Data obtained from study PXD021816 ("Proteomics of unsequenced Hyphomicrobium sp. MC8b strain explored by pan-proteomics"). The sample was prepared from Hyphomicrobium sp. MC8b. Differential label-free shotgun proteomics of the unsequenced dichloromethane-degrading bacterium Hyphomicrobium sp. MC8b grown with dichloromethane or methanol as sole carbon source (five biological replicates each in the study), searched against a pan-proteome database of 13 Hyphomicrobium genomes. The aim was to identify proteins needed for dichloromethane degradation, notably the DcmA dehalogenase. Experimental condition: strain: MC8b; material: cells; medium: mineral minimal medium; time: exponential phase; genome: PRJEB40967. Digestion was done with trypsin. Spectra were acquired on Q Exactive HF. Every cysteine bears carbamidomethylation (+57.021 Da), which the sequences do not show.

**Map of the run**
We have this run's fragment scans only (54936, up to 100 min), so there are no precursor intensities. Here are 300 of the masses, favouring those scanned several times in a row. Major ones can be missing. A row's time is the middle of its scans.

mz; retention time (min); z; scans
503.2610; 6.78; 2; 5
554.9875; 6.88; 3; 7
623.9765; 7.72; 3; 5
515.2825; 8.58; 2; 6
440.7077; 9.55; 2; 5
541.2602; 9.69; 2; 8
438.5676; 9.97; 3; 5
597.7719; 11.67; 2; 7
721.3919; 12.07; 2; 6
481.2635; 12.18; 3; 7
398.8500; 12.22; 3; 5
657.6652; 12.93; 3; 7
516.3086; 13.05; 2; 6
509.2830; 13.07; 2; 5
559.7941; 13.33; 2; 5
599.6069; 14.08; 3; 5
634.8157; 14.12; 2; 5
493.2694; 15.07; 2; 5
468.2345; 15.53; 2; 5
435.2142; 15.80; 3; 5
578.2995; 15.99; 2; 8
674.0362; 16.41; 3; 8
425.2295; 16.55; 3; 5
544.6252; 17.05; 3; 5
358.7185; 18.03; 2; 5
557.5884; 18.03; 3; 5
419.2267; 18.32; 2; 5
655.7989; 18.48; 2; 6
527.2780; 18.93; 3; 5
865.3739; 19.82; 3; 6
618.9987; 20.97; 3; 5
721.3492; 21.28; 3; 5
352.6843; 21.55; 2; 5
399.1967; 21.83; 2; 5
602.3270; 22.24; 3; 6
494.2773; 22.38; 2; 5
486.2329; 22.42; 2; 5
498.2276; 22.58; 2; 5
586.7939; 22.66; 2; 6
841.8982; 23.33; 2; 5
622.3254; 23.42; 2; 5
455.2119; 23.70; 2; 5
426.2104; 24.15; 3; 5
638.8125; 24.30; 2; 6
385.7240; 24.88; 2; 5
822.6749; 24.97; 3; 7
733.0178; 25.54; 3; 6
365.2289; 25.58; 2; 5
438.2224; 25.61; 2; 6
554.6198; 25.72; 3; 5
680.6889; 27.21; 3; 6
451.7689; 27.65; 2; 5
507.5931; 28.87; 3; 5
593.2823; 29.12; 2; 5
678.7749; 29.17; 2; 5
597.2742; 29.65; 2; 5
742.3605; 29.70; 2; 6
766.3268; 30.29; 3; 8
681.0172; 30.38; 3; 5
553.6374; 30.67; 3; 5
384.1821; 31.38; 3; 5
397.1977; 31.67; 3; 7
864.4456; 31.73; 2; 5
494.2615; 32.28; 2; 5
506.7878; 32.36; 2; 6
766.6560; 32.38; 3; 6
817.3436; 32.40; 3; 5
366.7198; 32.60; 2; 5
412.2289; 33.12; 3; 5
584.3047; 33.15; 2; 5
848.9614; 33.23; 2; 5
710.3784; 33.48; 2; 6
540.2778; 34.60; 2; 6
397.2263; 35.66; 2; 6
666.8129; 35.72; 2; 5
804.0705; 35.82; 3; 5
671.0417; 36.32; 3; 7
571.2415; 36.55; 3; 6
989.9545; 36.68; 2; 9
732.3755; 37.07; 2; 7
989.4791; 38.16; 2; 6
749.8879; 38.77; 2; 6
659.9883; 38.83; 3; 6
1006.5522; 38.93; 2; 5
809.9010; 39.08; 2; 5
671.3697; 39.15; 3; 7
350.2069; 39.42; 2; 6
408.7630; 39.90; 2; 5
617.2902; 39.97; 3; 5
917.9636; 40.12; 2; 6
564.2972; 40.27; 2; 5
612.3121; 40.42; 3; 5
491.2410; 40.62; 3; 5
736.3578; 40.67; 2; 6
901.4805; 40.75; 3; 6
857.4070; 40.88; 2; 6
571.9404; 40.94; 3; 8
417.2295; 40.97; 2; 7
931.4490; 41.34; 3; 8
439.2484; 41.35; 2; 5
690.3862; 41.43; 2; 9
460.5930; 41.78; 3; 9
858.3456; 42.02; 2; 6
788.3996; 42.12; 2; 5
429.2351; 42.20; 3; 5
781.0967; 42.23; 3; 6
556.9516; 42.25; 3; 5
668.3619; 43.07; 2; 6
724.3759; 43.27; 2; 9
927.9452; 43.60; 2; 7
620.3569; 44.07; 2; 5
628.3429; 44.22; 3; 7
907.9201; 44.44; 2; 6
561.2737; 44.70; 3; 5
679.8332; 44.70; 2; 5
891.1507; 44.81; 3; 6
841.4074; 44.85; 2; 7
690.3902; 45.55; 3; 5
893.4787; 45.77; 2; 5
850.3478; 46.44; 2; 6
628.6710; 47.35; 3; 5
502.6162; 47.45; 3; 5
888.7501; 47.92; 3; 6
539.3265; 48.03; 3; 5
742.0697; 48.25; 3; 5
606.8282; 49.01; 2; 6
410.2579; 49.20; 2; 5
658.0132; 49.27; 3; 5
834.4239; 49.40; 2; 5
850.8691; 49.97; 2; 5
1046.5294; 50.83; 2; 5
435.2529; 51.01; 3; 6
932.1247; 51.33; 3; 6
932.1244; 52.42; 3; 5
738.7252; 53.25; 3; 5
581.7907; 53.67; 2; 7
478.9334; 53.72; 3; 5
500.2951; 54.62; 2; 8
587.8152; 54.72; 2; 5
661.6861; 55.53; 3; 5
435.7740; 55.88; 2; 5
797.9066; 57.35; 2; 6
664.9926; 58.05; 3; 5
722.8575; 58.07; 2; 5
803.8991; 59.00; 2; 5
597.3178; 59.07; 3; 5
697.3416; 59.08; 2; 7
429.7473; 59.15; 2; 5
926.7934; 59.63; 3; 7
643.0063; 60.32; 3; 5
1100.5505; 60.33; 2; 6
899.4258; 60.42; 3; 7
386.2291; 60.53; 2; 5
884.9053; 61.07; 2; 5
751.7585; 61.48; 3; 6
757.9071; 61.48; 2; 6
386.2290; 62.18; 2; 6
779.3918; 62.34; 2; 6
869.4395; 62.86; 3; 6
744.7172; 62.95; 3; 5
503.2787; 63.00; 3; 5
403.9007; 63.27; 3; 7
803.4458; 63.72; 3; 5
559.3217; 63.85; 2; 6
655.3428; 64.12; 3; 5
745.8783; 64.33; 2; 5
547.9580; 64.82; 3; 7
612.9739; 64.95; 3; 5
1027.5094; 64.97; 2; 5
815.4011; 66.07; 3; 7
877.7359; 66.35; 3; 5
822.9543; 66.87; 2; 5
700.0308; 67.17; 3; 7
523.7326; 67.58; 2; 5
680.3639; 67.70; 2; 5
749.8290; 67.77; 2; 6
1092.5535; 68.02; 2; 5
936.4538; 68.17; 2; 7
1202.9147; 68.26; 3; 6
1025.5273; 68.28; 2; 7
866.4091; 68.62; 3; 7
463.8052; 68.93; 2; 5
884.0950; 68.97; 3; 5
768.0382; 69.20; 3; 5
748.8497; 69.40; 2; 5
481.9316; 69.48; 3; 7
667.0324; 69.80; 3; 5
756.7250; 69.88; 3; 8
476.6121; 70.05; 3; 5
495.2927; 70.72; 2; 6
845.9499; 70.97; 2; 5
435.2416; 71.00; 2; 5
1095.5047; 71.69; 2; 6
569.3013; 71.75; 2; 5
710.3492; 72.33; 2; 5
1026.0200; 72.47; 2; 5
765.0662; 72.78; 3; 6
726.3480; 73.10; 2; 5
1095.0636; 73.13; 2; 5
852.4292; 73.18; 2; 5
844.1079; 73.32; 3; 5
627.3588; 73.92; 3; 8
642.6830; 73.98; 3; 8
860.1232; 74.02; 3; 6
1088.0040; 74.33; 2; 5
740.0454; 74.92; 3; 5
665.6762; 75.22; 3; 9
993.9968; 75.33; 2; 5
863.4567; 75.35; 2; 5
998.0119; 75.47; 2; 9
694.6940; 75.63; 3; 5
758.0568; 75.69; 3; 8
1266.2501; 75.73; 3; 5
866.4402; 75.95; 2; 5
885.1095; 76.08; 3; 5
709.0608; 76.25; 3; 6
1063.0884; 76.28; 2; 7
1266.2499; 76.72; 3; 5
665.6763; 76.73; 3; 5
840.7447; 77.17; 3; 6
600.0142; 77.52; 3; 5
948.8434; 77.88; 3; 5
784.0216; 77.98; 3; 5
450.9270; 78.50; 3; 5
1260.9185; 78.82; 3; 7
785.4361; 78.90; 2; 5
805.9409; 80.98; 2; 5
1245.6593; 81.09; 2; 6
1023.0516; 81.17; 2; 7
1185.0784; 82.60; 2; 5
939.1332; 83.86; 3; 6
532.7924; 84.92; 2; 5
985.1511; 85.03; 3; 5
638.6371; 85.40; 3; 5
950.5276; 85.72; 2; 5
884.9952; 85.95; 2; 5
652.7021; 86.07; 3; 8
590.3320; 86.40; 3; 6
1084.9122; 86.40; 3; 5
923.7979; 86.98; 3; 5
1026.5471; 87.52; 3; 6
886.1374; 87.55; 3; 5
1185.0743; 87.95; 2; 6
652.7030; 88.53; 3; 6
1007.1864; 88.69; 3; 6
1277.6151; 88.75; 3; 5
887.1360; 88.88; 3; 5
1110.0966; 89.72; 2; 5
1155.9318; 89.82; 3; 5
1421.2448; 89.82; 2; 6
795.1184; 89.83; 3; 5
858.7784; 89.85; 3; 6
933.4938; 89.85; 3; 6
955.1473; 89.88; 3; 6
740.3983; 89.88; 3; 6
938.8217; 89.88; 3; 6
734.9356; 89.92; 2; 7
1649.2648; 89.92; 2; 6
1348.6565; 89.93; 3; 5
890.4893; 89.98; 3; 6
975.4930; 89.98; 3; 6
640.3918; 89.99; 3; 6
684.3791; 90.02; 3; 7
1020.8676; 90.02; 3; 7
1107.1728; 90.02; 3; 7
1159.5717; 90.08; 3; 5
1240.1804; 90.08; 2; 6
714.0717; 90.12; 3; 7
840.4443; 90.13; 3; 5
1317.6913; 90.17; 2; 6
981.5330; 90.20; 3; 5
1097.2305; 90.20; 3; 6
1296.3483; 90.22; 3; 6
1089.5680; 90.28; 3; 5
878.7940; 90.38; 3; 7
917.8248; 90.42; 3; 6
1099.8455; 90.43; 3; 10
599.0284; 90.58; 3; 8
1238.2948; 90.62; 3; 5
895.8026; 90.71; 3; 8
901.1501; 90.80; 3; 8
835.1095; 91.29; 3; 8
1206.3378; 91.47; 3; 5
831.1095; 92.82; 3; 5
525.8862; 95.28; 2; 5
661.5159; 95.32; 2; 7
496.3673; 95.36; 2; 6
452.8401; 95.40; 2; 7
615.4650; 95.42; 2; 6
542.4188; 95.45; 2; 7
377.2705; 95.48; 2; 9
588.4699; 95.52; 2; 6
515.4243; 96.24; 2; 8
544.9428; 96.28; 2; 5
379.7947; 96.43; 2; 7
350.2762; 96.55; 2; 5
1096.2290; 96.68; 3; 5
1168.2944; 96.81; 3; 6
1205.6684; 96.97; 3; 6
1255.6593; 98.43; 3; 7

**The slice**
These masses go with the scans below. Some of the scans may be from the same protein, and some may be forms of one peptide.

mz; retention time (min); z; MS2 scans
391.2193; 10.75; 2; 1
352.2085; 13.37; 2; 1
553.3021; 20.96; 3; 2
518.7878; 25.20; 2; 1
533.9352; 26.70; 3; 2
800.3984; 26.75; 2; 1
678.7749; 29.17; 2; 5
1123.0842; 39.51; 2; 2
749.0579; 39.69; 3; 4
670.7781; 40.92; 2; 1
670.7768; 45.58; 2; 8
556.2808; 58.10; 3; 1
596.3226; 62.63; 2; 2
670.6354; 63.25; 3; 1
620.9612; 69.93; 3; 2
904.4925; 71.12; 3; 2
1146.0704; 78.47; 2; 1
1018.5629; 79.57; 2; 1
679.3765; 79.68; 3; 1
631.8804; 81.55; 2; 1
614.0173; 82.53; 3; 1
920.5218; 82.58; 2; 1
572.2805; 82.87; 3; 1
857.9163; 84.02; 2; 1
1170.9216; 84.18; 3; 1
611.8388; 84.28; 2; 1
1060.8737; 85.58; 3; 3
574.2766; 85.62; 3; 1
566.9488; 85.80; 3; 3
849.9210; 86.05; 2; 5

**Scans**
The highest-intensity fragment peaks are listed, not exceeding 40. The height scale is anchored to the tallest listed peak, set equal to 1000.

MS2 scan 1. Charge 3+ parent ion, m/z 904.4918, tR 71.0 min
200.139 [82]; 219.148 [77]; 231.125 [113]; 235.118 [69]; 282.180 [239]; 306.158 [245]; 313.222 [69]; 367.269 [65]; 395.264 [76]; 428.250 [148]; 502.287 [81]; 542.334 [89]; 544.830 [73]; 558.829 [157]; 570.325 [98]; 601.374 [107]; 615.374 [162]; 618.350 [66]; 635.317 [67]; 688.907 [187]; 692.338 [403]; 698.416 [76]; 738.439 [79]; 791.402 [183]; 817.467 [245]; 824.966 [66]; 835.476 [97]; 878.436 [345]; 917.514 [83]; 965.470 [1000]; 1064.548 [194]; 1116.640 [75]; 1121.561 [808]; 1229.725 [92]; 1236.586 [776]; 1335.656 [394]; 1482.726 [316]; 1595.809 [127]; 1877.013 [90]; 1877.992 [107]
Fragment annotation: nothing assigned
Peptide matches: no peptide assigned

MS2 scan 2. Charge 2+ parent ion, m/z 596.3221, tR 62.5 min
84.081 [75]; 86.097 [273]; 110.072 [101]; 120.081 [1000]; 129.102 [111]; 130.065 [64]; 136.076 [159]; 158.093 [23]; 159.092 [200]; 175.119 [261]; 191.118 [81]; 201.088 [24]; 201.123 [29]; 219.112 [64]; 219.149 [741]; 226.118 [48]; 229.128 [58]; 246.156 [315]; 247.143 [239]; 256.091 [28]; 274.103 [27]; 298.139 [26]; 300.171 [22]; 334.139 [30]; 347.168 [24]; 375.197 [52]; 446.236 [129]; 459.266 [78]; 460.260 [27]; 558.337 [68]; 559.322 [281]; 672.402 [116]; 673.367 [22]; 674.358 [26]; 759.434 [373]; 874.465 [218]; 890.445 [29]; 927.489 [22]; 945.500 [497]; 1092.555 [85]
Fragment annotation: {"immonium F": 120.081, "a2+": 219.149, "y9+": 945.500, "y7+": 759.434, "y2+": 246.156, "y5+": 559.322, "immonium L/I": 86.097, "y1+": 175.119, "b2+": 247.143, "y8+": 874.465, "y4+": 446.236, "y6+": 672.402, "y10+": 1092.555, "int FA-CO": 191.118, "int FA": 219.112, "y2-NH3+": 229.128, "y3+": 375.197, "int FAD": 334.139, "int SL": 201.123, "int ADS-H2O": 256.091, "int ADS": 274.103, "int AE": 201.088, "y1-NH3+": 158.093, "y9-H2O+": 927.489, "b3-H2O+": 300.171}
Peptide matches:
1. VFADSLIAEAR (confident)

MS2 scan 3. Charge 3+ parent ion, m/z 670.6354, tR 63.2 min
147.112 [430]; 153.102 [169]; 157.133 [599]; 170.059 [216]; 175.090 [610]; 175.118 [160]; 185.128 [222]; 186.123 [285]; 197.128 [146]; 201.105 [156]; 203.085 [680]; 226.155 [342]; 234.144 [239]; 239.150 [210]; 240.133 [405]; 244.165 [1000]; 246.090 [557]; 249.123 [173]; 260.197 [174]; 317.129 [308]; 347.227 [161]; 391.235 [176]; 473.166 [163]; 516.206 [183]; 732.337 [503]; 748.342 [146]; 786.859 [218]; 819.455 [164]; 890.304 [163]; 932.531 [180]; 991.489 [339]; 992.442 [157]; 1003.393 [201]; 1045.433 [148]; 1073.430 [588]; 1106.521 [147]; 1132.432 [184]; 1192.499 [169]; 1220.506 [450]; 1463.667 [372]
Fragment annotation: {"y2+": 244.165, "b2+": 203.085, "a2+": 175.090, "y12++": 732.337, "y1+": 147.112, "y12+": 1463.667, "y2-H2O+": 226.155, "y8+": 991.489, "int AMN": 317.129, "b10-H2O+": 1132.432, "y3+": 391.235, "int PMED": 473.166, "y9+": 1106.521}
Peptide matches:
1. MAMNVPMEDMRSPEFPK (fairly confident)

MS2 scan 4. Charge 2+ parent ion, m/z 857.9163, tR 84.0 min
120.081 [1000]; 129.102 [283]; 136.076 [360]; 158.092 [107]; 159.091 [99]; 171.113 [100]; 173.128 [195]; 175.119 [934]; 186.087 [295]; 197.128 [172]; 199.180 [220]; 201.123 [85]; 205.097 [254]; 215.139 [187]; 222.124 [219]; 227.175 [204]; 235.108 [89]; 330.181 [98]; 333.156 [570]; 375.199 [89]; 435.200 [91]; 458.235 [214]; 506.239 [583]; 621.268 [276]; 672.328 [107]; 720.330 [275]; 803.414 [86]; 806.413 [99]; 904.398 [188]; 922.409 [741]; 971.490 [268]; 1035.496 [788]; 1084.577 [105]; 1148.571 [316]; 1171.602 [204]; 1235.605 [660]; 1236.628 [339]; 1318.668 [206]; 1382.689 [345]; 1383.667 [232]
Fragment annotation: {"immonium F": 120.081, "y1+": 175.119, "y8+": 1035.496, "y7+": 922.409, "y10+": 1235.605, "y4+": 506.239, "b3+": 333.156, "y11+": 1382.689, "y9+": 1148.571, "int GQ": 186.087, "y5+": 621.268, "y6+": 720.330, "b2+": 205.097, "int LL-CO": 199.180, "int LL": 227.175, "int SL-CO": 173.128, "y7-H2O+": 904.398, "y1-NH3+": 158.092, "immonium W": 159.091, "int FS": 235.108, "y3+": 375.199, "int SL": 201.123}
Peptide matches:
1. FGQFSLLW(+15.99)VDMAER (confident)

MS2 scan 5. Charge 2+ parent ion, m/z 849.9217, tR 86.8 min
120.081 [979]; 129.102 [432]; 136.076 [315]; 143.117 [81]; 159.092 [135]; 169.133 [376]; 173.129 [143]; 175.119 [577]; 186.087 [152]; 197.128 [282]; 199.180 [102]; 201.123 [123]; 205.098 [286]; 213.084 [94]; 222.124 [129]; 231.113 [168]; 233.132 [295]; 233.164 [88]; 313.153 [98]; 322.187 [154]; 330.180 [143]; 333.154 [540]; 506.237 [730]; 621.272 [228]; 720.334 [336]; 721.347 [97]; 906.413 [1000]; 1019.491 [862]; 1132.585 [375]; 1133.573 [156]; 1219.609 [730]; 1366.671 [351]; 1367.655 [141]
Compared with scan 4, this peptide measures about 15.99 Da lighter. Recurring here: scan 4's b2+, b3+, y1+, y4+, y5+ and y6+. Shifted by that mass: that scan's y7+ to 906.413, y8+ to 1019.491, y9+ to 1132.585, y10+ to 1219.609, y11+ to 1366.671.
Fragment annotation: {"y7+": 906.413, "immonium F": 120.081, "y8+": 1019.491, "y10+": 1219.609, "y4+": 506.237, "y1+": 175.119, "b3+": 333.154, "y9+": 1132.585, "y11+": 1366.671, "y6+": 720.334, "b2+": 205.098, "y5+": 621.272, "int GQ": 186.087, "int SL-CO": 173.129, "immonium W": 159.092, "int SL": 201.123}
Peptide matches:
1. FGQFSLLWVDMAER (confident)

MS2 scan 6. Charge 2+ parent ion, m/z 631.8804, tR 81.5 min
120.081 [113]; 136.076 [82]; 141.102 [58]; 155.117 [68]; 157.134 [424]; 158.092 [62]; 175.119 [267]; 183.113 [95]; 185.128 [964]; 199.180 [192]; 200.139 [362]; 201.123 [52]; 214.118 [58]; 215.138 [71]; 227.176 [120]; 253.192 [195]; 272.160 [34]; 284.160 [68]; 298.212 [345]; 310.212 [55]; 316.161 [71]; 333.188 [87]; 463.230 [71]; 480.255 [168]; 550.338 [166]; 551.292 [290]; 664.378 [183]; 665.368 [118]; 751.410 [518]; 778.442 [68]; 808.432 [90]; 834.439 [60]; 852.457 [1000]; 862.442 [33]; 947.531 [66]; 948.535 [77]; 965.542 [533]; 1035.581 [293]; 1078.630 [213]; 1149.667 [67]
Fragment annotation: {"y8+": 852.457, "b2+": 185.128, "y9+": 965.542, "y7+": 751.410, "a2+": 157.134, "b3+": 298.212, "y5+": 551.292, "y1+": 175.119, "y10+": 1078.630, "int LL-CO": 199.180, "y6+": 664.378, "y4+": 480.255, "int LL": 227.176, "immonium F": 120.081, "int SL-H2O": 183.113, "y3+": 333.188, "y9-H2O+ isotope": 948.535, "y4-NH3+": 463.230, "y3-NH3+": 316.161, "int LT": 215.138, "y11+": 1149.667, "y9-H2O+": 947.531, "y1-NH3+": 158.092, "y8-H2O+": 834.439, "int SL": 201.123, "int SLA": 272.160}
Peptide matches:
1. LALLTSLAFGTR (confident)

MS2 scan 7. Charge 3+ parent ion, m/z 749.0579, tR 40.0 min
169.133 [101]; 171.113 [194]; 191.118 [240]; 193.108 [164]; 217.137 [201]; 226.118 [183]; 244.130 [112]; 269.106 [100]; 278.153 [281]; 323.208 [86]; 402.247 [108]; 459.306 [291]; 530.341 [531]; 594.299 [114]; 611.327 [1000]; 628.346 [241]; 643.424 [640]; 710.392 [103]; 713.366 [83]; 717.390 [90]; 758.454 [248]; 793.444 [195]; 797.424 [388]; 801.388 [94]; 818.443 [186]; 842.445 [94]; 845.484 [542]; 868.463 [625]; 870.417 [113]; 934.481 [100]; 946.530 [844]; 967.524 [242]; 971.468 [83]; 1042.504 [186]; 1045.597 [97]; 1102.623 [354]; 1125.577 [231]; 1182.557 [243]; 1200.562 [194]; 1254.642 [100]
Fragment annotation: nothing assigned
Peptide matches: unassigned

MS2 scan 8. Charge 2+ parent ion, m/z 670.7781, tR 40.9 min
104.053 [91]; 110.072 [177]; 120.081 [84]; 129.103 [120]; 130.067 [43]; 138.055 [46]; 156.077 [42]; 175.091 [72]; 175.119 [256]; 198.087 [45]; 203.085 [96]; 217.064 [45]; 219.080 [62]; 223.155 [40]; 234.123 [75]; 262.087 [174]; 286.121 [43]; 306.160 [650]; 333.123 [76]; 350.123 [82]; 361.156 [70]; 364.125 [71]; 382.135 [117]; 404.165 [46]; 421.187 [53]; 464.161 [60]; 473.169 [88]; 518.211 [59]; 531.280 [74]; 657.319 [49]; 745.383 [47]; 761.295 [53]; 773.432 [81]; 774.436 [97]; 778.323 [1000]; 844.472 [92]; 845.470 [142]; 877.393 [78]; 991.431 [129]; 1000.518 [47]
Fragment annotation: {"y6+": 778.323, "y2+": 306.160, "y1+": 175.119, "int M(+15.99)N": 262.087, "y8+": 991.431, "b2+": 203.085, "immonium M": 104.053, "int PMED": 473.169, "b3+": 350.123, "y7+": 877.393, "int AM(+15.99)N": 333.123, "a2+": 175.091, "int M(+15.99)NV": 361.156, "int AM(+15.99)": 219.080, "b4+": 464.161, "y3+": 421.187, "y6-NH3+": 761.295, "b3-CH4SO+": 286.121}
Peptide matches:
1. MAM(+15.99)NVPMEDMR (tentative)
2. M(+15.99)AMNVPMEDMR (tentative)

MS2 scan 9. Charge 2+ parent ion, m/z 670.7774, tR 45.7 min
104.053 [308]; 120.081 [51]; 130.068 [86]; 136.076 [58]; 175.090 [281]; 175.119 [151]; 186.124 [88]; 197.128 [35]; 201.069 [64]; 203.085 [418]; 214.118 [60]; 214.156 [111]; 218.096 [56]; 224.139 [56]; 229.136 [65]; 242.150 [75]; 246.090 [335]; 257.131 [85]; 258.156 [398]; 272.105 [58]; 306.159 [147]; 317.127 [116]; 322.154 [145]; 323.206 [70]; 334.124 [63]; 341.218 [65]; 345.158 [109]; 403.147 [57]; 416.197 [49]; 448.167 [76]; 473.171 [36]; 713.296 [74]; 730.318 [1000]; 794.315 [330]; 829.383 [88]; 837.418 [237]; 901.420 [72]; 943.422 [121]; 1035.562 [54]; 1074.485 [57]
Fragment annotation: {"y6-CH4SO+": 730.318, "b2+": 203.085, "y6+": 794.315, "immonium M": 104.053, "a2+": 175.090, "y1+": 175.119, "y2+": 306.159, "y8-CH4SO+": 943.422, "int AMN": 317.127, "int MNV": 345.158, "y7-CH4SO+": 829.383, "b4+": 448.167, "b3+": 334.124, "int AMNV": 416.197}
Peptide matches:
1. MAMNVPM(+15.99)EDMR (tentative)
2. MAMNVPMEDM(+15.99)R (tentative)

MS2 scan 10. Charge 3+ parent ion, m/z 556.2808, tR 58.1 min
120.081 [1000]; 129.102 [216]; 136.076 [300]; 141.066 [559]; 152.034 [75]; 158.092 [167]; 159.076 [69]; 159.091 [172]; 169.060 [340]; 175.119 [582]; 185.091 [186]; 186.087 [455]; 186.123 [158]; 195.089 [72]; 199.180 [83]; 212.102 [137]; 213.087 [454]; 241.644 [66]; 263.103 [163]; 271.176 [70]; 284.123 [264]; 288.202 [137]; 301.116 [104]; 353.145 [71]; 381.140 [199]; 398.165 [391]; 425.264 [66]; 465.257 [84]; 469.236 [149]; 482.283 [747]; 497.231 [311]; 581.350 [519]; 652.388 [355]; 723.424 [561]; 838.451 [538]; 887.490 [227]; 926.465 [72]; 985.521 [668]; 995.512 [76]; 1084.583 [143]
Fragment annotation: nothing assigned
Peptide matches: not identified

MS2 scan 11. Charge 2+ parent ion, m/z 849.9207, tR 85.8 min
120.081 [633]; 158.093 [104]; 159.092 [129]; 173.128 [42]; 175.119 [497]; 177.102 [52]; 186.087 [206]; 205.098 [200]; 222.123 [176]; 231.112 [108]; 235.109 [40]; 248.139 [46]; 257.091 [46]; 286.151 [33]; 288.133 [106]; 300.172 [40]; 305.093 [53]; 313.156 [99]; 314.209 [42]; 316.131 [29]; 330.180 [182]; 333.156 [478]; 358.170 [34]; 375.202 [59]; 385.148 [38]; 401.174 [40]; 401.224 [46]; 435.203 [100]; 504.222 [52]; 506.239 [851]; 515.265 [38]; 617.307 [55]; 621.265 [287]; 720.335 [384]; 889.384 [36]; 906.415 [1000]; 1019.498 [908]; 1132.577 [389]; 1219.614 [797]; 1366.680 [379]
Same precursor as scan 5. Recurring here: scan 5's y4+, y5+, y6+, y7+, y8+, y9+, y10+ and y11+.
Fragment annotation: {"y7+": 906.415, "y8+": 1019.498, "y4+": 506.239, "y10+": 1219.614, "immonium F": 120.081, "y1+": 175.119, "b3+": 333.156, "y9+": 1132.577, "y6+": 720.335, "y11+": 1366.680, "y5+": 621.265, "int GQ": 186.087, "b2+": 205.098, "immonium W": 159.092, "y1-NH3+": 158.093, "y3+": 375.202, "a2+": 177.102, "int SLL": 314.209, "int FS": 235.109, "int LW": 300.172, "y7-NH3+": 889.384, "y3-NH3+": 358.170, "y2-H2O+": 286.151, "b3-NH3+": 316.131}
Peptide matches:
1. FGQFSLLWVDMAER (confident)

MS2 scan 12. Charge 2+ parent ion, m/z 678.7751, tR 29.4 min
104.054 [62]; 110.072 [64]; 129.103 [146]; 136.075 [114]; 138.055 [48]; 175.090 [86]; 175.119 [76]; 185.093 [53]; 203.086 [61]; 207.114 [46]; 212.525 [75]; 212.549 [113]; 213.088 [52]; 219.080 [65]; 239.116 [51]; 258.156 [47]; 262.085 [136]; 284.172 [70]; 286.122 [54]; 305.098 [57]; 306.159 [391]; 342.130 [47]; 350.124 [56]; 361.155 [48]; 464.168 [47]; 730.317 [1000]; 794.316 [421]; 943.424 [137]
Fragment annotation: {"y6-CH4SO+": 730.317, "y6+": 794.316, "y2+": 306.159, "y1+": 175.119, "b2+": 219.080, "immonium M": 104.054, "b3+": 350.124, "b3-CH4SO+": 286.122, "b4+": 464.168}
Peptide matches:
1. M(+15.99)AMNVPM(+15.99)EDMR (tentative)
2. MAM(+15.99)NVPM(+15.99)EDMR (tentative)

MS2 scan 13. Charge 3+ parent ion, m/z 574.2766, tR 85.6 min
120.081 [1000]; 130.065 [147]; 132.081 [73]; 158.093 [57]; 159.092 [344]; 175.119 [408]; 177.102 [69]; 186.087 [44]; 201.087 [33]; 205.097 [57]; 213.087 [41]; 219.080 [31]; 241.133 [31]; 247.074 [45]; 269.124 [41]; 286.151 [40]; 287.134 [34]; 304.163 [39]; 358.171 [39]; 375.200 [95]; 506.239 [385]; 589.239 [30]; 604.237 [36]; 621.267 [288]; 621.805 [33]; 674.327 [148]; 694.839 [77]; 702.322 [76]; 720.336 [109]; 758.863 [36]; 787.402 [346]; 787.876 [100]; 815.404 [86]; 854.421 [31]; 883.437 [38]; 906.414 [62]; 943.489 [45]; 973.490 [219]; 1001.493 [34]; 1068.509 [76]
Fragment annotation: nothing assigned
Peptide matches: no peptide assigned

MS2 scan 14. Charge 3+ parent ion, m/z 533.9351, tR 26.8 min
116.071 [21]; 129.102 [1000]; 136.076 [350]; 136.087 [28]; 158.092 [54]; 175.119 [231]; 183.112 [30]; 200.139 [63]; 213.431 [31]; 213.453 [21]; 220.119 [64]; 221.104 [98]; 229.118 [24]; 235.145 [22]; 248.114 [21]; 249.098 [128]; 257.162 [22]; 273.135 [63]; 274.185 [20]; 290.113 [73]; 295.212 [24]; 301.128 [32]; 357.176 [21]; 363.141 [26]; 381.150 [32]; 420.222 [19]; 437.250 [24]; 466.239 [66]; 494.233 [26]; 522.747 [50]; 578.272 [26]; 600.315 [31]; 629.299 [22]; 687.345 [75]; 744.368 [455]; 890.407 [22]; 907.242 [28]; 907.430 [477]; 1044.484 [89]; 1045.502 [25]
Fragment annotation: {"y7+": 907.430, "y6+": 744.368, "immonium Y": 136.076, "y1+": 175.119, "y8+": 1044.484, "y5+": 687.345, "int HY-CO": 273.135, "b2+": 200.139, "y1-NH3+": 158.092, "y8++": 522.747, "int DQH": 381.150, "int HY": 301.128, "y4+": 600.315, "b2-NH3+": 183.112, "int LDQH": 494.233, "int LD": 229.118, "b3-H2O+": 295.212, "y3+": 437.250, "y2-NH3+": 257.162, "y7-NH3+": 890.407, "int LDQ": 357.176, "y2+": 274.185, "y3-NH3+": 420.222}
Peptide matches:
1. AKLDQHYGSYYVR (confident)

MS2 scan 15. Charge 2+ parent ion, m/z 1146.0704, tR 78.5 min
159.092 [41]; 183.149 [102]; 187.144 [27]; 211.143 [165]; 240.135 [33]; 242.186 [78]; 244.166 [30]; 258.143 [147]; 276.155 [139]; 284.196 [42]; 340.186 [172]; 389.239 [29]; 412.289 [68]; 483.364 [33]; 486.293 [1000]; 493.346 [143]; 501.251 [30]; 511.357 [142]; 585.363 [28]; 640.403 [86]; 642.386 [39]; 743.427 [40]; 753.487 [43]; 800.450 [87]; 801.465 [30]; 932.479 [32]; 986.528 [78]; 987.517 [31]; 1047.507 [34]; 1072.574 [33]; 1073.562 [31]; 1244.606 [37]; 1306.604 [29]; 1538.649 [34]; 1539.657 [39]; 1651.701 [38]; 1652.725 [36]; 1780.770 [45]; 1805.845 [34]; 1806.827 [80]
Fragment annotation: {"y4+": 486.293, "int PLE": 340.186, "int PL": 211.143, "y2-H2O+": 258.143, "y2+": 276.155, "int PL-CO": 183.149, "y8+": 800.450, "int LK": 242.186, "y9+": 986.528, "immonium W": 159.092, "y7+": 743.427, "y6+": 642.386, "y11+": 1244.606, "y3+": 389.239, "y5+": 585.363}
Peptide matches:
1. MGLKVELCDEEWGTGVPLEK via the M+1 peak (fairly confident)

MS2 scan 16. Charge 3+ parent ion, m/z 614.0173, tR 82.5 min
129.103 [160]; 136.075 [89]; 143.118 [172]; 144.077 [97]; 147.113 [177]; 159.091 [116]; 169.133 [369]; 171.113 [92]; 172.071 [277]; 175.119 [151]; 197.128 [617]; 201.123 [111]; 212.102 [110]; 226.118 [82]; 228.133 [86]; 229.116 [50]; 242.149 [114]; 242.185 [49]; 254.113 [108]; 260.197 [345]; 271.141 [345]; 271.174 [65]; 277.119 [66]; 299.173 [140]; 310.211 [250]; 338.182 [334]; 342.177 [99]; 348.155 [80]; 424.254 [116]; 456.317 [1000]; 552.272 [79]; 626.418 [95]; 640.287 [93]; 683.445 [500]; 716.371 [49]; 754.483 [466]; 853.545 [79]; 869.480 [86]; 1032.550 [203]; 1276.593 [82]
Fragment annotation: {"y4+": 456.317, "int PV": 197.128, "y7+": 683.445, "y8+": 754.483, "int PV-CO": 169.133, "b3+": 271.141, "y2+": 260.197, "b2+": 172.071, "int IPV": 310.211, "y1+": 147.113, "int VA-CO": 143.118, "y1-H2O+": 129.103, "int ALN": 299.173, "int AAV": 242.149, "b3-NH3+": 254.113, "b4+": 342.177, "a2+": 144.077, "y6+": 626.418, "int VA": 171.113, "int LN": 228.133, "int FEA": 348.155, "y9+": 853.545, "b6-NH3+": 552.272, "int FE": 277.119, "b7+": 716.371, "y2-H2O+": 242.185}
Peptide matches:
1. NGVALNFEAAVAGGIPVIK (confident)

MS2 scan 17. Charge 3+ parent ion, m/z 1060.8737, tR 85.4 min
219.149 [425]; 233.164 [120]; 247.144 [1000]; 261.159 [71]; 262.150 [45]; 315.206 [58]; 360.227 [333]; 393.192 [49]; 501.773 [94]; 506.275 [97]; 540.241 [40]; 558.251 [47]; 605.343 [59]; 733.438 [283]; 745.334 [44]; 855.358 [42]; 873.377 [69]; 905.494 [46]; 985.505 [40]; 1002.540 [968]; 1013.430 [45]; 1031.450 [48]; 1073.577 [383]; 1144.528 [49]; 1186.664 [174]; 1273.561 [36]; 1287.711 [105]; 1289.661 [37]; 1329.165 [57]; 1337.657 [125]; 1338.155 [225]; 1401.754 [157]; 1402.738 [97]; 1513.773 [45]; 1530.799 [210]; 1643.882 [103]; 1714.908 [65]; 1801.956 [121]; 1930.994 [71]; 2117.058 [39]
Fragment annotation: {"b2+": 247.144, "y9+": 1002.540, "a2+": 219.149, "y10+": 1073.577, "b3+": 360.227, "y26++ isotope": 1338.155, "y14+": 1530.799, "y11+": 1186.664, "y13+": 1401.754, "y26++": 1337.657, "y17+": 1801.956, "int FI-CO": 233.164, "y12+": 1287.711, "y15+": 1643.882, "y9++": 501.773, "y18+": 1930.994, "int FI": 261.159, "y16+": 1714.908, "y26-NH3++": 1329.165, "y2+": 262.150, "y14-NH3+": 1513.773, "y9-NH3+": 985.505, "y19+": 2117.058}
Peptide matches:
1. VFIFPSSGTGAWESAIENTLAVGD(-18.01)KVLM(+15.99)SR (leaning)
2. VFIFPSSGTGAWESAIENTLAVGDKVLM(+15.99)S(-18.01)R (doubtful)

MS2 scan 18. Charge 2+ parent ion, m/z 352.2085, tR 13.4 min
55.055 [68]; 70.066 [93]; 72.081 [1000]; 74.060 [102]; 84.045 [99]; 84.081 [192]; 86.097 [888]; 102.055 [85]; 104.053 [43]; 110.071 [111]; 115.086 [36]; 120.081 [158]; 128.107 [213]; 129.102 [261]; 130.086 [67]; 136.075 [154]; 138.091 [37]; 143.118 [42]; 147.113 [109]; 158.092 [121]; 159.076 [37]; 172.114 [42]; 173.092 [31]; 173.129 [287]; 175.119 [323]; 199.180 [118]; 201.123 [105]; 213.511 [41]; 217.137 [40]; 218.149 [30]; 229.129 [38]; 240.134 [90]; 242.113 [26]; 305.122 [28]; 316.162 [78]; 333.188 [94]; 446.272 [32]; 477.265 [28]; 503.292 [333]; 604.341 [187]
Fragment annotation: {"immonium V": 72.081, "immonium L/I": 86.097, "y5+": 503.292, "y1+": 175.119, "a2+": 173.129, "y6+": 604.341, "y1-NH3+": 158.092, "b2+": 201.123, "immonium T": 74.060, "y3+": 333.188, "b3-H2O+": 240.134, "y3-NH3+": 316.162, "y2-NH3+": 229.129, "int TG": 159.076, "y4+": 446.272}
Peptide matches:
1. VTGISAR (fairly confident)

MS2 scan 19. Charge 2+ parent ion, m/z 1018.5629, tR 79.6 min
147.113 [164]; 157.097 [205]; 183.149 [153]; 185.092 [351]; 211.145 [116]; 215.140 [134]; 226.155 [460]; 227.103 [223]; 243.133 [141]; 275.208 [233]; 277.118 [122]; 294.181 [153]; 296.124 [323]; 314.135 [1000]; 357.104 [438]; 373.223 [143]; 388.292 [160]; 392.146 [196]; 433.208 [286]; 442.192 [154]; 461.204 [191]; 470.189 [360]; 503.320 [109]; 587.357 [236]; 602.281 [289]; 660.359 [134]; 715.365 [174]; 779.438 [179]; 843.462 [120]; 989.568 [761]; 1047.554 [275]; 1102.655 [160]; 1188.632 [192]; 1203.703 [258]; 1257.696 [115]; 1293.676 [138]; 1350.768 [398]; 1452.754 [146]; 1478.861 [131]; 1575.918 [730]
Fragment annotation: nothing assigned
Peptide matches: unknown

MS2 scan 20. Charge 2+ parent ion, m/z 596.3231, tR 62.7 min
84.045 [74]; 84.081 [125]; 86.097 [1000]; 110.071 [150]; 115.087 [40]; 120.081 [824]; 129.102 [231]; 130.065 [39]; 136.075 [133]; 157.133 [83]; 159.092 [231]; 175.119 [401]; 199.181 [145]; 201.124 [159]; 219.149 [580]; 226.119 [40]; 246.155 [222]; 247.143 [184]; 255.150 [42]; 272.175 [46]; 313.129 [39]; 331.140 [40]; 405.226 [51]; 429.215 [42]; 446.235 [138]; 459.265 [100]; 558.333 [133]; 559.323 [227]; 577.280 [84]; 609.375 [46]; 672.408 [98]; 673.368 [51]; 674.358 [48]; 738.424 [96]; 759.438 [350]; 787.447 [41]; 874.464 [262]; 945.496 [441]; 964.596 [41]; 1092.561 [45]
Same precursor as scan 2 and at about the same time. Recurring here: scan 2's y2+, y4+, y5+, y6+, y7+, y8+, y9+ and y10+.
Fragment annotation: {"immonium L/I": 86.097, "immonium F": 120.081, "a2+": 219.149, "y9+": 945.496, "y1+": 175.119, "y7+": 759.438, "y8+": 874.464, "y5+": 559.323, "y2+": 246.155, "b2+": 247.143, "int SL": 201.124, "y4+": 446.235, "y6+": 672.408, "immonium E-H2O": 84.045, "y10+": 1092.561, "y4-NH3+": 429.215}
Peptide matches:
1. VFADSLIAEAR (confident)

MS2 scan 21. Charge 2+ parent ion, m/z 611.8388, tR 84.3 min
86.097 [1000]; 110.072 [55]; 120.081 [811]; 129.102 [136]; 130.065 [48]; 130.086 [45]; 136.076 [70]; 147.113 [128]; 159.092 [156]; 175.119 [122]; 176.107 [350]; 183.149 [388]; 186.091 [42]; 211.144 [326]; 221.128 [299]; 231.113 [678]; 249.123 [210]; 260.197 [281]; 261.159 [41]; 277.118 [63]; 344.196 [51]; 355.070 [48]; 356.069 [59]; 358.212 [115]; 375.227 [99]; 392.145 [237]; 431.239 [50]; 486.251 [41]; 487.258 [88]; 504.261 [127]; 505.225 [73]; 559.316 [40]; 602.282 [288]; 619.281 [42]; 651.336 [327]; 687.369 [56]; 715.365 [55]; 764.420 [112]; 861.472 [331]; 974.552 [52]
Fragment annotation: nothing assigned
Peptide matches: no peptide assigned

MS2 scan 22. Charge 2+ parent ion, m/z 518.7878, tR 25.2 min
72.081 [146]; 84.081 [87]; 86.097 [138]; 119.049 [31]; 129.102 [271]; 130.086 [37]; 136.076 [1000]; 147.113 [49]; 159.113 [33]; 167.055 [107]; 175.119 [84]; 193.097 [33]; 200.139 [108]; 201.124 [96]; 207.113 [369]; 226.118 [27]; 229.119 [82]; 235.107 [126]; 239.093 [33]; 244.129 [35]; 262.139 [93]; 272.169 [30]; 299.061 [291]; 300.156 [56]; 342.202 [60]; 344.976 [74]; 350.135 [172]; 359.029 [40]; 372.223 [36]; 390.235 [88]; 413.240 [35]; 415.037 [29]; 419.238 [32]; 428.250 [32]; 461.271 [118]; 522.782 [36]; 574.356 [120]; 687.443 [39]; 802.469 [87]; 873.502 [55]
Fragment annotation: {"immonium Y": 136.076, "a2+": 207.113, "y1-H2O+": 129.102, "b3+": 350.135, "immonium L/I": 86.097, "b2+": 235.107, "y5+": 574.356, "y4+": 461.271, "int AK": 200.139, "int DI-CO": 201.124, "y2+": 262.139, "y3+": 390.235, "immonium K-NH3": 84.081, "y7+": 802.469, "int DI": 229.119, "int DIL": 342.202, "int ADI": 300.156, "y8+": 873.502, "y1+": 147.113, "y6+": 687.443, "y1-NH3+": 130.086, "y3-H2O+": 372.223, "y2-H2O+": 244.129, "int ADIL": 413.240, "y8-H2O++": 428.250}
Peptide matches:
1. YADILAKDK (confident)

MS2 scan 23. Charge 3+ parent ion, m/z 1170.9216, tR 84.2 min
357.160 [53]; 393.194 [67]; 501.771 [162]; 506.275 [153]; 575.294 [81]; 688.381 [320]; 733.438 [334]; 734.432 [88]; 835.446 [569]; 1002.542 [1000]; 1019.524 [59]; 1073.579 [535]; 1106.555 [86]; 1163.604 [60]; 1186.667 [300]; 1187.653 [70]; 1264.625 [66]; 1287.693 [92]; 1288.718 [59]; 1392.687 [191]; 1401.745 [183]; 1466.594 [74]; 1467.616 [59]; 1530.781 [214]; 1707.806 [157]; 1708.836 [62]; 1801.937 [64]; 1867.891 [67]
Fragment annotation: {"b7+": 835.446, "y6+": 733.438, "b6+": 688.381, "b14+": 1392.687, "b16+": 1707.806, "y4+": 506.275, "b10+": 1106.555, "b5+": 575.294, "y3+": 393.194, "b12+": 1264.625, "b11+": 1163.604, "b9+": 1019.524}
Peptide matches:
1. DGRVFIFPSSGTGAWESAIENTLAVGDKVLMSR (fairly confident)

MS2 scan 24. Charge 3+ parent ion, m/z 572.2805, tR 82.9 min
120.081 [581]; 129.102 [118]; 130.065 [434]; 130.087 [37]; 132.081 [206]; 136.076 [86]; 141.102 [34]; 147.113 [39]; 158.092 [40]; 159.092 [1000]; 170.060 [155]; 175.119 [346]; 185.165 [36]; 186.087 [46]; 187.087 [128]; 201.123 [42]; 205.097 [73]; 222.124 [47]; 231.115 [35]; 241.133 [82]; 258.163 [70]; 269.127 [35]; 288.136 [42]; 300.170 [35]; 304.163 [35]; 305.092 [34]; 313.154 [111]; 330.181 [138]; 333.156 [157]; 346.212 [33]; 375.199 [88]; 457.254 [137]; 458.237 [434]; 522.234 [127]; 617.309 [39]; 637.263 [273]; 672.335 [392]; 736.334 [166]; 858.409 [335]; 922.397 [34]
Same neutral mass as scan 4, in a different charge state. A modification may sit on another residue here, which would move the fragments between the two sites. The peaks in common include scan 4's b2+, b3+, y1+, y3+ and y7+.
Fragment annotation: {"immonium W": 159.092, "immonium F": 120.081, "y4-CH4SO+": 458.237, "y6-CH4SO+": 672.335, "y1+": 175.119, "y7-CH4SO+": 858.409, "y5+": 637.263, "y6+": 736.334, "b3+": 333.156, "b2-H2O+": 187.087, "y4+": 522.234, "y3+": 375.199, "b2+": 205.097, "int GQ": 186.087, "int SL": 201.123, "y1-NH3+": 158.092, "y2+": 304.163, "int LW": 300.170, "y7+": 922.397}
Peptide matches:
1. FGQFSLLWVDM(+15.99)AER (confident)

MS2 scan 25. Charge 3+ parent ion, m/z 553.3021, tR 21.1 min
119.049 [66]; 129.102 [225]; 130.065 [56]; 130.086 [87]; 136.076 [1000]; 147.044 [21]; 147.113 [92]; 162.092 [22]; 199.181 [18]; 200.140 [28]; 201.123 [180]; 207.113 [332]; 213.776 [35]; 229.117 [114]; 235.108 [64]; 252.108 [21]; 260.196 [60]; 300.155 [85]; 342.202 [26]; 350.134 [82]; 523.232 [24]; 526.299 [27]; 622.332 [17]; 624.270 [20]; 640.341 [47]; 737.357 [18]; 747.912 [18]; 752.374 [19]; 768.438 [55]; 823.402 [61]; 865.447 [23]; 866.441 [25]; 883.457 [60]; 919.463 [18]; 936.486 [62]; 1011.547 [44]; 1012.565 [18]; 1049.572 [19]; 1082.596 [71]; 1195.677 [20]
Relative to scan 22, the neutral mass is about 621.32 Da heavier. The peaks in common include that scan's b2+, b3+ and y1+. Moved by the same mass: that scan's y2+ to 883.457 (y7+ here), y3+ to 1011.547 (y8+ here), y4+ to 1082.596 (y9+ here), y5+ to 1195.677 (y10+ here).
Fragment annotation: {"immonium Y": 136.076, "a2+": 207.113, "y1-H2O+": 129.102, "int DI-CO": 201.123, "int DI": 229.117, "y1+": 147.113, "y1-NH3+": 130.086, "int ADI": 300.155, "b3+": 350.134, "y9+": 1082.596, "b2+": 235.108, "y7+": 883.457, "y2+": 260.196, "y6+": 768.438, "y5+": 640.341, "y8+": 1011.547, "int AK": 200.140, "y4+": 526.299, "int DIL": 342.202, "y7-NH3+": 866.441, "y7-H2O+": 865.447, "int NH": 252.108, "y10+": 1195.677, "y13++": 747.912, "y5-H2O+": 622.332}
Peptide matches:
1. YADILAKDKNHEIK (confident)

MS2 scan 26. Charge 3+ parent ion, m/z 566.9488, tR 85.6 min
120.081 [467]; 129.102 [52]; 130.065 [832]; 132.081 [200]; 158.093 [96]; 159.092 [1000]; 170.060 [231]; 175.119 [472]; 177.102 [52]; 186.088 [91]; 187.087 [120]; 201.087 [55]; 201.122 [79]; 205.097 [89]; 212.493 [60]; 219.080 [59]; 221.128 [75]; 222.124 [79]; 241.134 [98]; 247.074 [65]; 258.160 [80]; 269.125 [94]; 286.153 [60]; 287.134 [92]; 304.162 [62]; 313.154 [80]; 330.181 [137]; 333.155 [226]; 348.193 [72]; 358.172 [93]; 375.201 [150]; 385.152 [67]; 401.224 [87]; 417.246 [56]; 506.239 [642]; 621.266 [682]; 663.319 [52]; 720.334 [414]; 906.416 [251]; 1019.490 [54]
The same neutral mass as scan 11, in a different charge state and at about the same time. Recurring here: scan 11's b3+, y1+, y3+, y4+, y5+, y6+, y7+ and y8+.
Fragment annotation: {"immonium W": 159.092, "y5+": 621.266, "y4+": 506.239, "y1+": 175.119, "immonium F": 120.081, "y6+": 720.334, "y7+": 906.416, "b3+": 333.155, "y3+": 375.201, "int FSL-H2O": 330.181, "b2-H2O+": 187.087, "y1-NH3+": 158.093, "y3-NH3+": 358.172, "y2-NH3+": 287.134, "int GQ": 186.088, "b2+": 205.097, "int SL": 201.122, "int FSL": 348.193, "int DM": 247.074, "y2+": 304.162, "y2-H2O+": 286.153, "int DM-CO": 219.080, "int AE": 201.087, "y8+": 1019.490, "a2+": 177.102, "b6-NH3+": 663.319}
Peptide matches:
1. FGQFSLLWVDMAER (confident)

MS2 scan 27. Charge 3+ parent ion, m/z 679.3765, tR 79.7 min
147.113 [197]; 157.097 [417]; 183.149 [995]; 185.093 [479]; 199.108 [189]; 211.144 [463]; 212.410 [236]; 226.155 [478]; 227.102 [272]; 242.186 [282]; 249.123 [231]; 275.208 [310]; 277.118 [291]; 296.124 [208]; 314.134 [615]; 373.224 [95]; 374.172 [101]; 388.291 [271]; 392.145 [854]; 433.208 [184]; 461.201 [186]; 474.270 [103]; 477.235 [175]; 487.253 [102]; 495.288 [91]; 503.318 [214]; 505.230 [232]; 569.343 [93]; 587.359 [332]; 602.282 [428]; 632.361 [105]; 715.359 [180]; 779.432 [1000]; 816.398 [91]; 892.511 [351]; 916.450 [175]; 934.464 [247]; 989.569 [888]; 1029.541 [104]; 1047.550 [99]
Fragment annotation: nothing assigned
Peptide matches: unidentified

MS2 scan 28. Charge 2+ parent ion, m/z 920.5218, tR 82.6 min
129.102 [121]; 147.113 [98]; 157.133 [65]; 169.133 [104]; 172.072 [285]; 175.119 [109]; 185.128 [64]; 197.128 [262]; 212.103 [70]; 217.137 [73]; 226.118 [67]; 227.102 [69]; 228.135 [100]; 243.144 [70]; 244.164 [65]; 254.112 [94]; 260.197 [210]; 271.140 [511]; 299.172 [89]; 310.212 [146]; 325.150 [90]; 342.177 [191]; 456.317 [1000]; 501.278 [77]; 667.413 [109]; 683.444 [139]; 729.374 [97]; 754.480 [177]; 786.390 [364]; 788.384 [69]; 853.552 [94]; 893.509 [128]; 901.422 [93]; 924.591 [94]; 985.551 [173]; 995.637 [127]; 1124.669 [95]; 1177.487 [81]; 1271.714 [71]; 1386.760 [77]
The same neutral mass as scan 16, in a different charge state and at about the same time. Shared peaks include that scan's b3+, b4+, y1+, y2+, y4+, y7+, y8+ and y9+.
Fragment annotation: {"y4+": 456.317, "b3+": 271.140, "b2+": 172.072, "int PV": 197.128, "y2+": 260.197, "b4+": 342.177, "y8+": 754.480, "int IPV": 310.212, "y7+": 683.444, "y1-H2O+": 129.102, "int PV-CO": 169.133, "int LN": 228.135, "y1+": 147.113, "y12+": 1124.669, "y10+": 924.591, "y9+": 853.552, "b3-NH3+": 254.112, "b4-NH3+": 325.150, "int ALN": 299.172, "a3+": 243.144, "int AL-CO": 157.133, "int AL": 185.128}
Peptide matches:
1. NGVALNFEAAVAGGIPVIK (confident)

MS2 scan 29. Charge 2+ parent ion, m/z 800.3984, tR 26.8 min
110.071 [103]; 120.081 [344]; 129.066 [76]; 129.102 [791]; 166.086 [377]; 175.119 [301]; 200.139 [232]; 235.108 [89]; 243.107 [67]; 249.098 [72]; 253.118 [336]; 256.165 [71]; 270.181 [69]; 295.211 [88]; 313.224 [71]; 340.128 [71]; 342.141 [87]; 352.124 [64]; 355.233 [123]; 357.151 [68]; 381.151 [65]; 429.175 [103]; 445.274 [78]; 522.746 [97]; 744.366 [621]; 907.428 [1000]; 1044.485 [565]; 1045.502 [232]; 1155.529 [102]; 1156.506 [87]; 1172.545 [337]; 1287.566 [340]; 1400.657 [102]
The same neutral mass as scan 14, at another charge and at about the same time. Shared peaks include that scan's b2+, y1+, y6+, y7+, y8+ and y8++.
Fragment annotation: {"y7+": 907.428, "y6+": 744.366, "y8+": 1044.485, "y10+": 1287.566, "y9+": 1172.545, "y1+": 175.119, "b2+": 200.139, "immonium H": 110.071, "y11+": 1400.657, "y9-NH3+": 1155.529, "y8++": 522.746, "b3-H2O+": 295.211, "b3+": 313.224, "int DQH": 381.151}
Peptide matches:
1. AKLDQHYGSYYVR (confident)

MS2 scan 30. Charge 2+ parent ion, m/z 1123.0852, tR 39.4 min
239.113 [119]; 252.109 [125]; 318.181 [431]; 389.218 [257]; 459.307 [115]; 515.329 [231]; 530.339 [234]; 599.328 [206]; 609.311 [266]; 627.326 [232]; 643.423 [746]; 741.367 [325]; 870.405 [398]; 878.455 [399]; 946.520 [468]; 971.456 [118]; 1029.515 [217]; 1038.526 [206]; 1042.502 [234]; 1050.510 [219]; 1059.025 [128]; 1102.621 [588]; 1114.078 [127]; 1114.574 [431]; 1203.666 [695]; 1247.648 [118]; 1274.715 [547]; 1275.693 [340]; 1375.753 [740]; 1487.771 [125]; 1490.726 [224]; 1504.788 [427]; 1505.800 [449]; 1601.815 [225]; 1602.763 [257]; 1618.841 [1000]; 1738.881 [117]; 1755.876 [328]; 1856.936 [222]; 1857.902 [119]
Fragment annotation: nothing assigned
Peptide matches: no peptide assigned

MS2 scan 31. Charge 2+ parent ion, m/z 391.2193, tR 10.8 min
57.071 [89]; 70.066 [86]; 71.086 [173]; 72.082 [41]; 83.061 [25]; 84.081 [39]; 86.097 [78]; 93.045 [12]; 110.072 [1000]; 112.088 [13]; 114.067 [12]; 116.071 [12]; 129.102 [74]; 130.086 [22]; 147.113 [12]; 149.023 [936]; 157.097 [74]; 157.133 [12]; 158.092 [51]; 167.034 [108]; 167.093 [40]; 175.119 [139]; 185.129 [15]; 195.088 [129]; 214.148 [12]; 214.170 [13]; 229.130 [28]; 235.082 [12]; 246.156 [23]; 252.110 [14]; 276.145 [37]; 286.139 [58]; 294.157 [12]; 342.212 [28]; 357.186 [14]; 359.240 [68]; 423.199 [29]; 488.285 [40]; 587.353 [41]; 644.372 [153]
Fragment annotation: {"immonium H": 110.072, "y6+": 644.372, "y1+": 175.119, "b2+": 195.088, "immonium L/I": 86.097, "int GV-CO": 129.102, "int GV": 157.097, "y3+": 359.240, "int GVE": 286.139, "y1-NH3+": 158.092, "immonium V": 72.082, "y5+": 587.353, "a2+": 167.093, "y4+": 488.285, "b3-H2O+": 276.145, "b4+": 423.199, "y3-NH3+": 342.212, "y2-NH3+": 229.130, "y2+": 246.156, "int LA": 185.129, "immonium R-NH3": 112.088, "b3+": 294.157, "int LA-CO": 157.133}
Peptide matches:
1. HGVELAR (confident)

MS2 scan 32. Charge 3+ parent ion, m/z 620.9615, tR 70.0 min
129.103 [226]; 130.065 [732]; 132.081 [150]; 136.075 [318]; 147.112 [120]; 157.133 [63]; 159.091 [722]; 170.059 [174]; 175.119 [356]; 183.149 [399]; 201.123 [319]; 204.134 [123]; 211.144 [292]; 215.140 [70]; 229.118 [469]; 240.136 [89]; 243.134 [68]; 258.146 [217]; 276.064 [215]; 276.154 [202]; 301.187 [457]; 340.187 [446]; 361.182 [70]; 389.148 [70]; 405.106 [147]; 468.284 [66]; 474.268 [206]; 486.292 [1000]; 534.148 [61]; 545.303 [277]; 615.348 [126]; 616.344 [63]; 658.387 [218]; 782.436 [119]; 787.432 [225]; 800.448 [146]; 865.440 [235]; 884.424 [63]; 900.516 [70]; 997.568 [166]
Fragment annotation: {"y4+": 486.292, "immonium W": 159.091, "b2+": 229.118, "int PLE": 340.187, "a2+": 201.123, "y1-H2O+": 129.103, "y2-H2O+": 258.146, "y2+": 276.154, "int CDE": 405.106, "y8+": 800.448, "y1+": 147.112, "y8-H2O+": 782.436, "int LCD": 389.148, "y4-H2O+": 468.284, "int CDEE": 534.148}
Peptide matches:
1. VELCDEEWGTGVPLEK (fairly confident)

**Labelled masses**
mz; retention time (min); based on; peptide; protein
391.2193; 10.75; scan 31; HGVELAR; Homoserine dehydrogenase (A0A1I7NCB0)
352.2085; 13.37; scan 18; VTGISAR; Homoserine dehydrogenase (A0A1I7NCB0)
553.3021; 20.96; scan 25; YADILAKDKNHEIK; Serine--glyoxylate aminotransferase (A0A1I7NRR5)
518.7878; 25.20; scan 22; YADILAKDK; Serine--glyoxylate aminotransferase (A0A1I7NRR5)
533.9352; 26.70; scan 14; AKLDQHYGSYYVR; Homoserine dehydrogenase (A0A1I7NCB0)
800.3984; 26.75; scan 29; AKLDQHYGSYYVR; Homoserine dehydrogenase (A0A1I7NCB0)
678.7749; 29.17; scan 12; M(+15.99)AMNVPM(+15.99)EDMR (site uncertain); Serine--glyoxylate aminotransferase (A0A1I7NRR5)
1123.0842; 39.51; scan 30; unlabelled; -
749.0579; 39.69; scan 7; unlabelled; -
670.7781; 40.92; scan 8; MAM(+15.99)NVPMEDMR (site uncertain); Serine--glyoxylate aminotransferase (A0A1I7NRR5)
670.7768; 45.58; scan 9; MAMNVPM(+15.99)EDMR (site uncertain); Serine--glyoxylate aminotransferase (A0A1I7NRR5)
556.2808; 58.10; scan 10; unlabelled; -
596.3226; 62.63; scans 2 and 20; VFADSLIAEAR; -
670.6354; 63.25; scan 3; MAMNVPMEDMRSPEFPK; Serine--glyoxylate aminotransferase (A0A1I7NRR5)
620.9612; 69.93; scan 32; VELCDEEWGTGVPLEK; Serine--glyoxylate aminotransferase (A0A1I7NRR5)
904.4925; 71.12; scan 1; unlabelled; -
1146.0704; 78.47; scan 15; MGLKVELCDEEWGTGVPLEK via the M+1 peak; Serine--glyoxylate aminotransferase (A0A1I7NRR5)
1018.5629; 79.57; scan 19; unlabelled; -
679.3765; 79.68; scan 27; unlabelled; -
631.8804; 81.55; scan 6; LALLTSLAFGTR; Homoserine dehydrogenase (A0A1I7NCB0)
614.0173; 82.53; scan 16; NGVALNFEAAVAGGIPVIK; Homoserine dehydrogenase (A0A1I7NCB0)
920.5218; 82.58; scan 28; NGVALNFEAAVAGGIPVIK; Homoserine dehydrogenase (A0A1I7NCB0)
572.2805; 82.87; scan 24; FGQFSLLWVDM(+15.99)AER; Serine--glyoxylate aminotransferase (A0A1I7NRR5)
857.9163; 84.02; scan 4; FGQFSLLW(+15.99)VDMAER; Serine--glyoxylate aminotransferase (A0A1I7NRR5)
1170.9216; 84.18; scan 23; DGRVFIFPSSGTGAWESAIENTLAVGDKVLMSR; Serine--glyoxylate aminotransferase (A0A1I7NRR5)
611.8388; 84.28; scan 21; unlabelled; -
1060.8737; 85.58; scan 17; VFIFPSSGTGAWESAIENTLAVGD(-18.01)KVLM(+15.99)SR (site uncertain); Serine--glyoxylate aminotransferase (A0A1I7NRR5)
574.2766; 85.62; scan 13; unlabelled; -
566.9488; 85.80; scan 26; FGQFSLLWVDMAER; Serine--glyoxylate aminotransferase (A0A1I7NRR5)
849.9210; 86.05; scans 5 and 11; FGQFSLLWVDMAER; Serine--glyoxylate aminotransferase (A0A1I7NRR5)

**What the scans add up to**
- Scans 3, 4, 5, 8, 9, 11, 12, 15, 17, 22, 23, 24, 25, 26 and 32: 9 peptides of Serine--glyoxylate aminotransferase (SAMN04488557_3114, A0A1I7NRR5, Hyphomicrobium facile). These scans cover residues 21-37 and 54-134 of its 405 residues.
- Scans 6, 14, 16, 18, 28, 29 and 31: 5 peptides of Homoserine dehydrogenase (SAMN04488557_1552, A0A1I7NCB0, Hyphomicrobium facile). These scans cover residues 39-45, 112-118, 123-141, 207-218 and 340-352 of its 441 residues.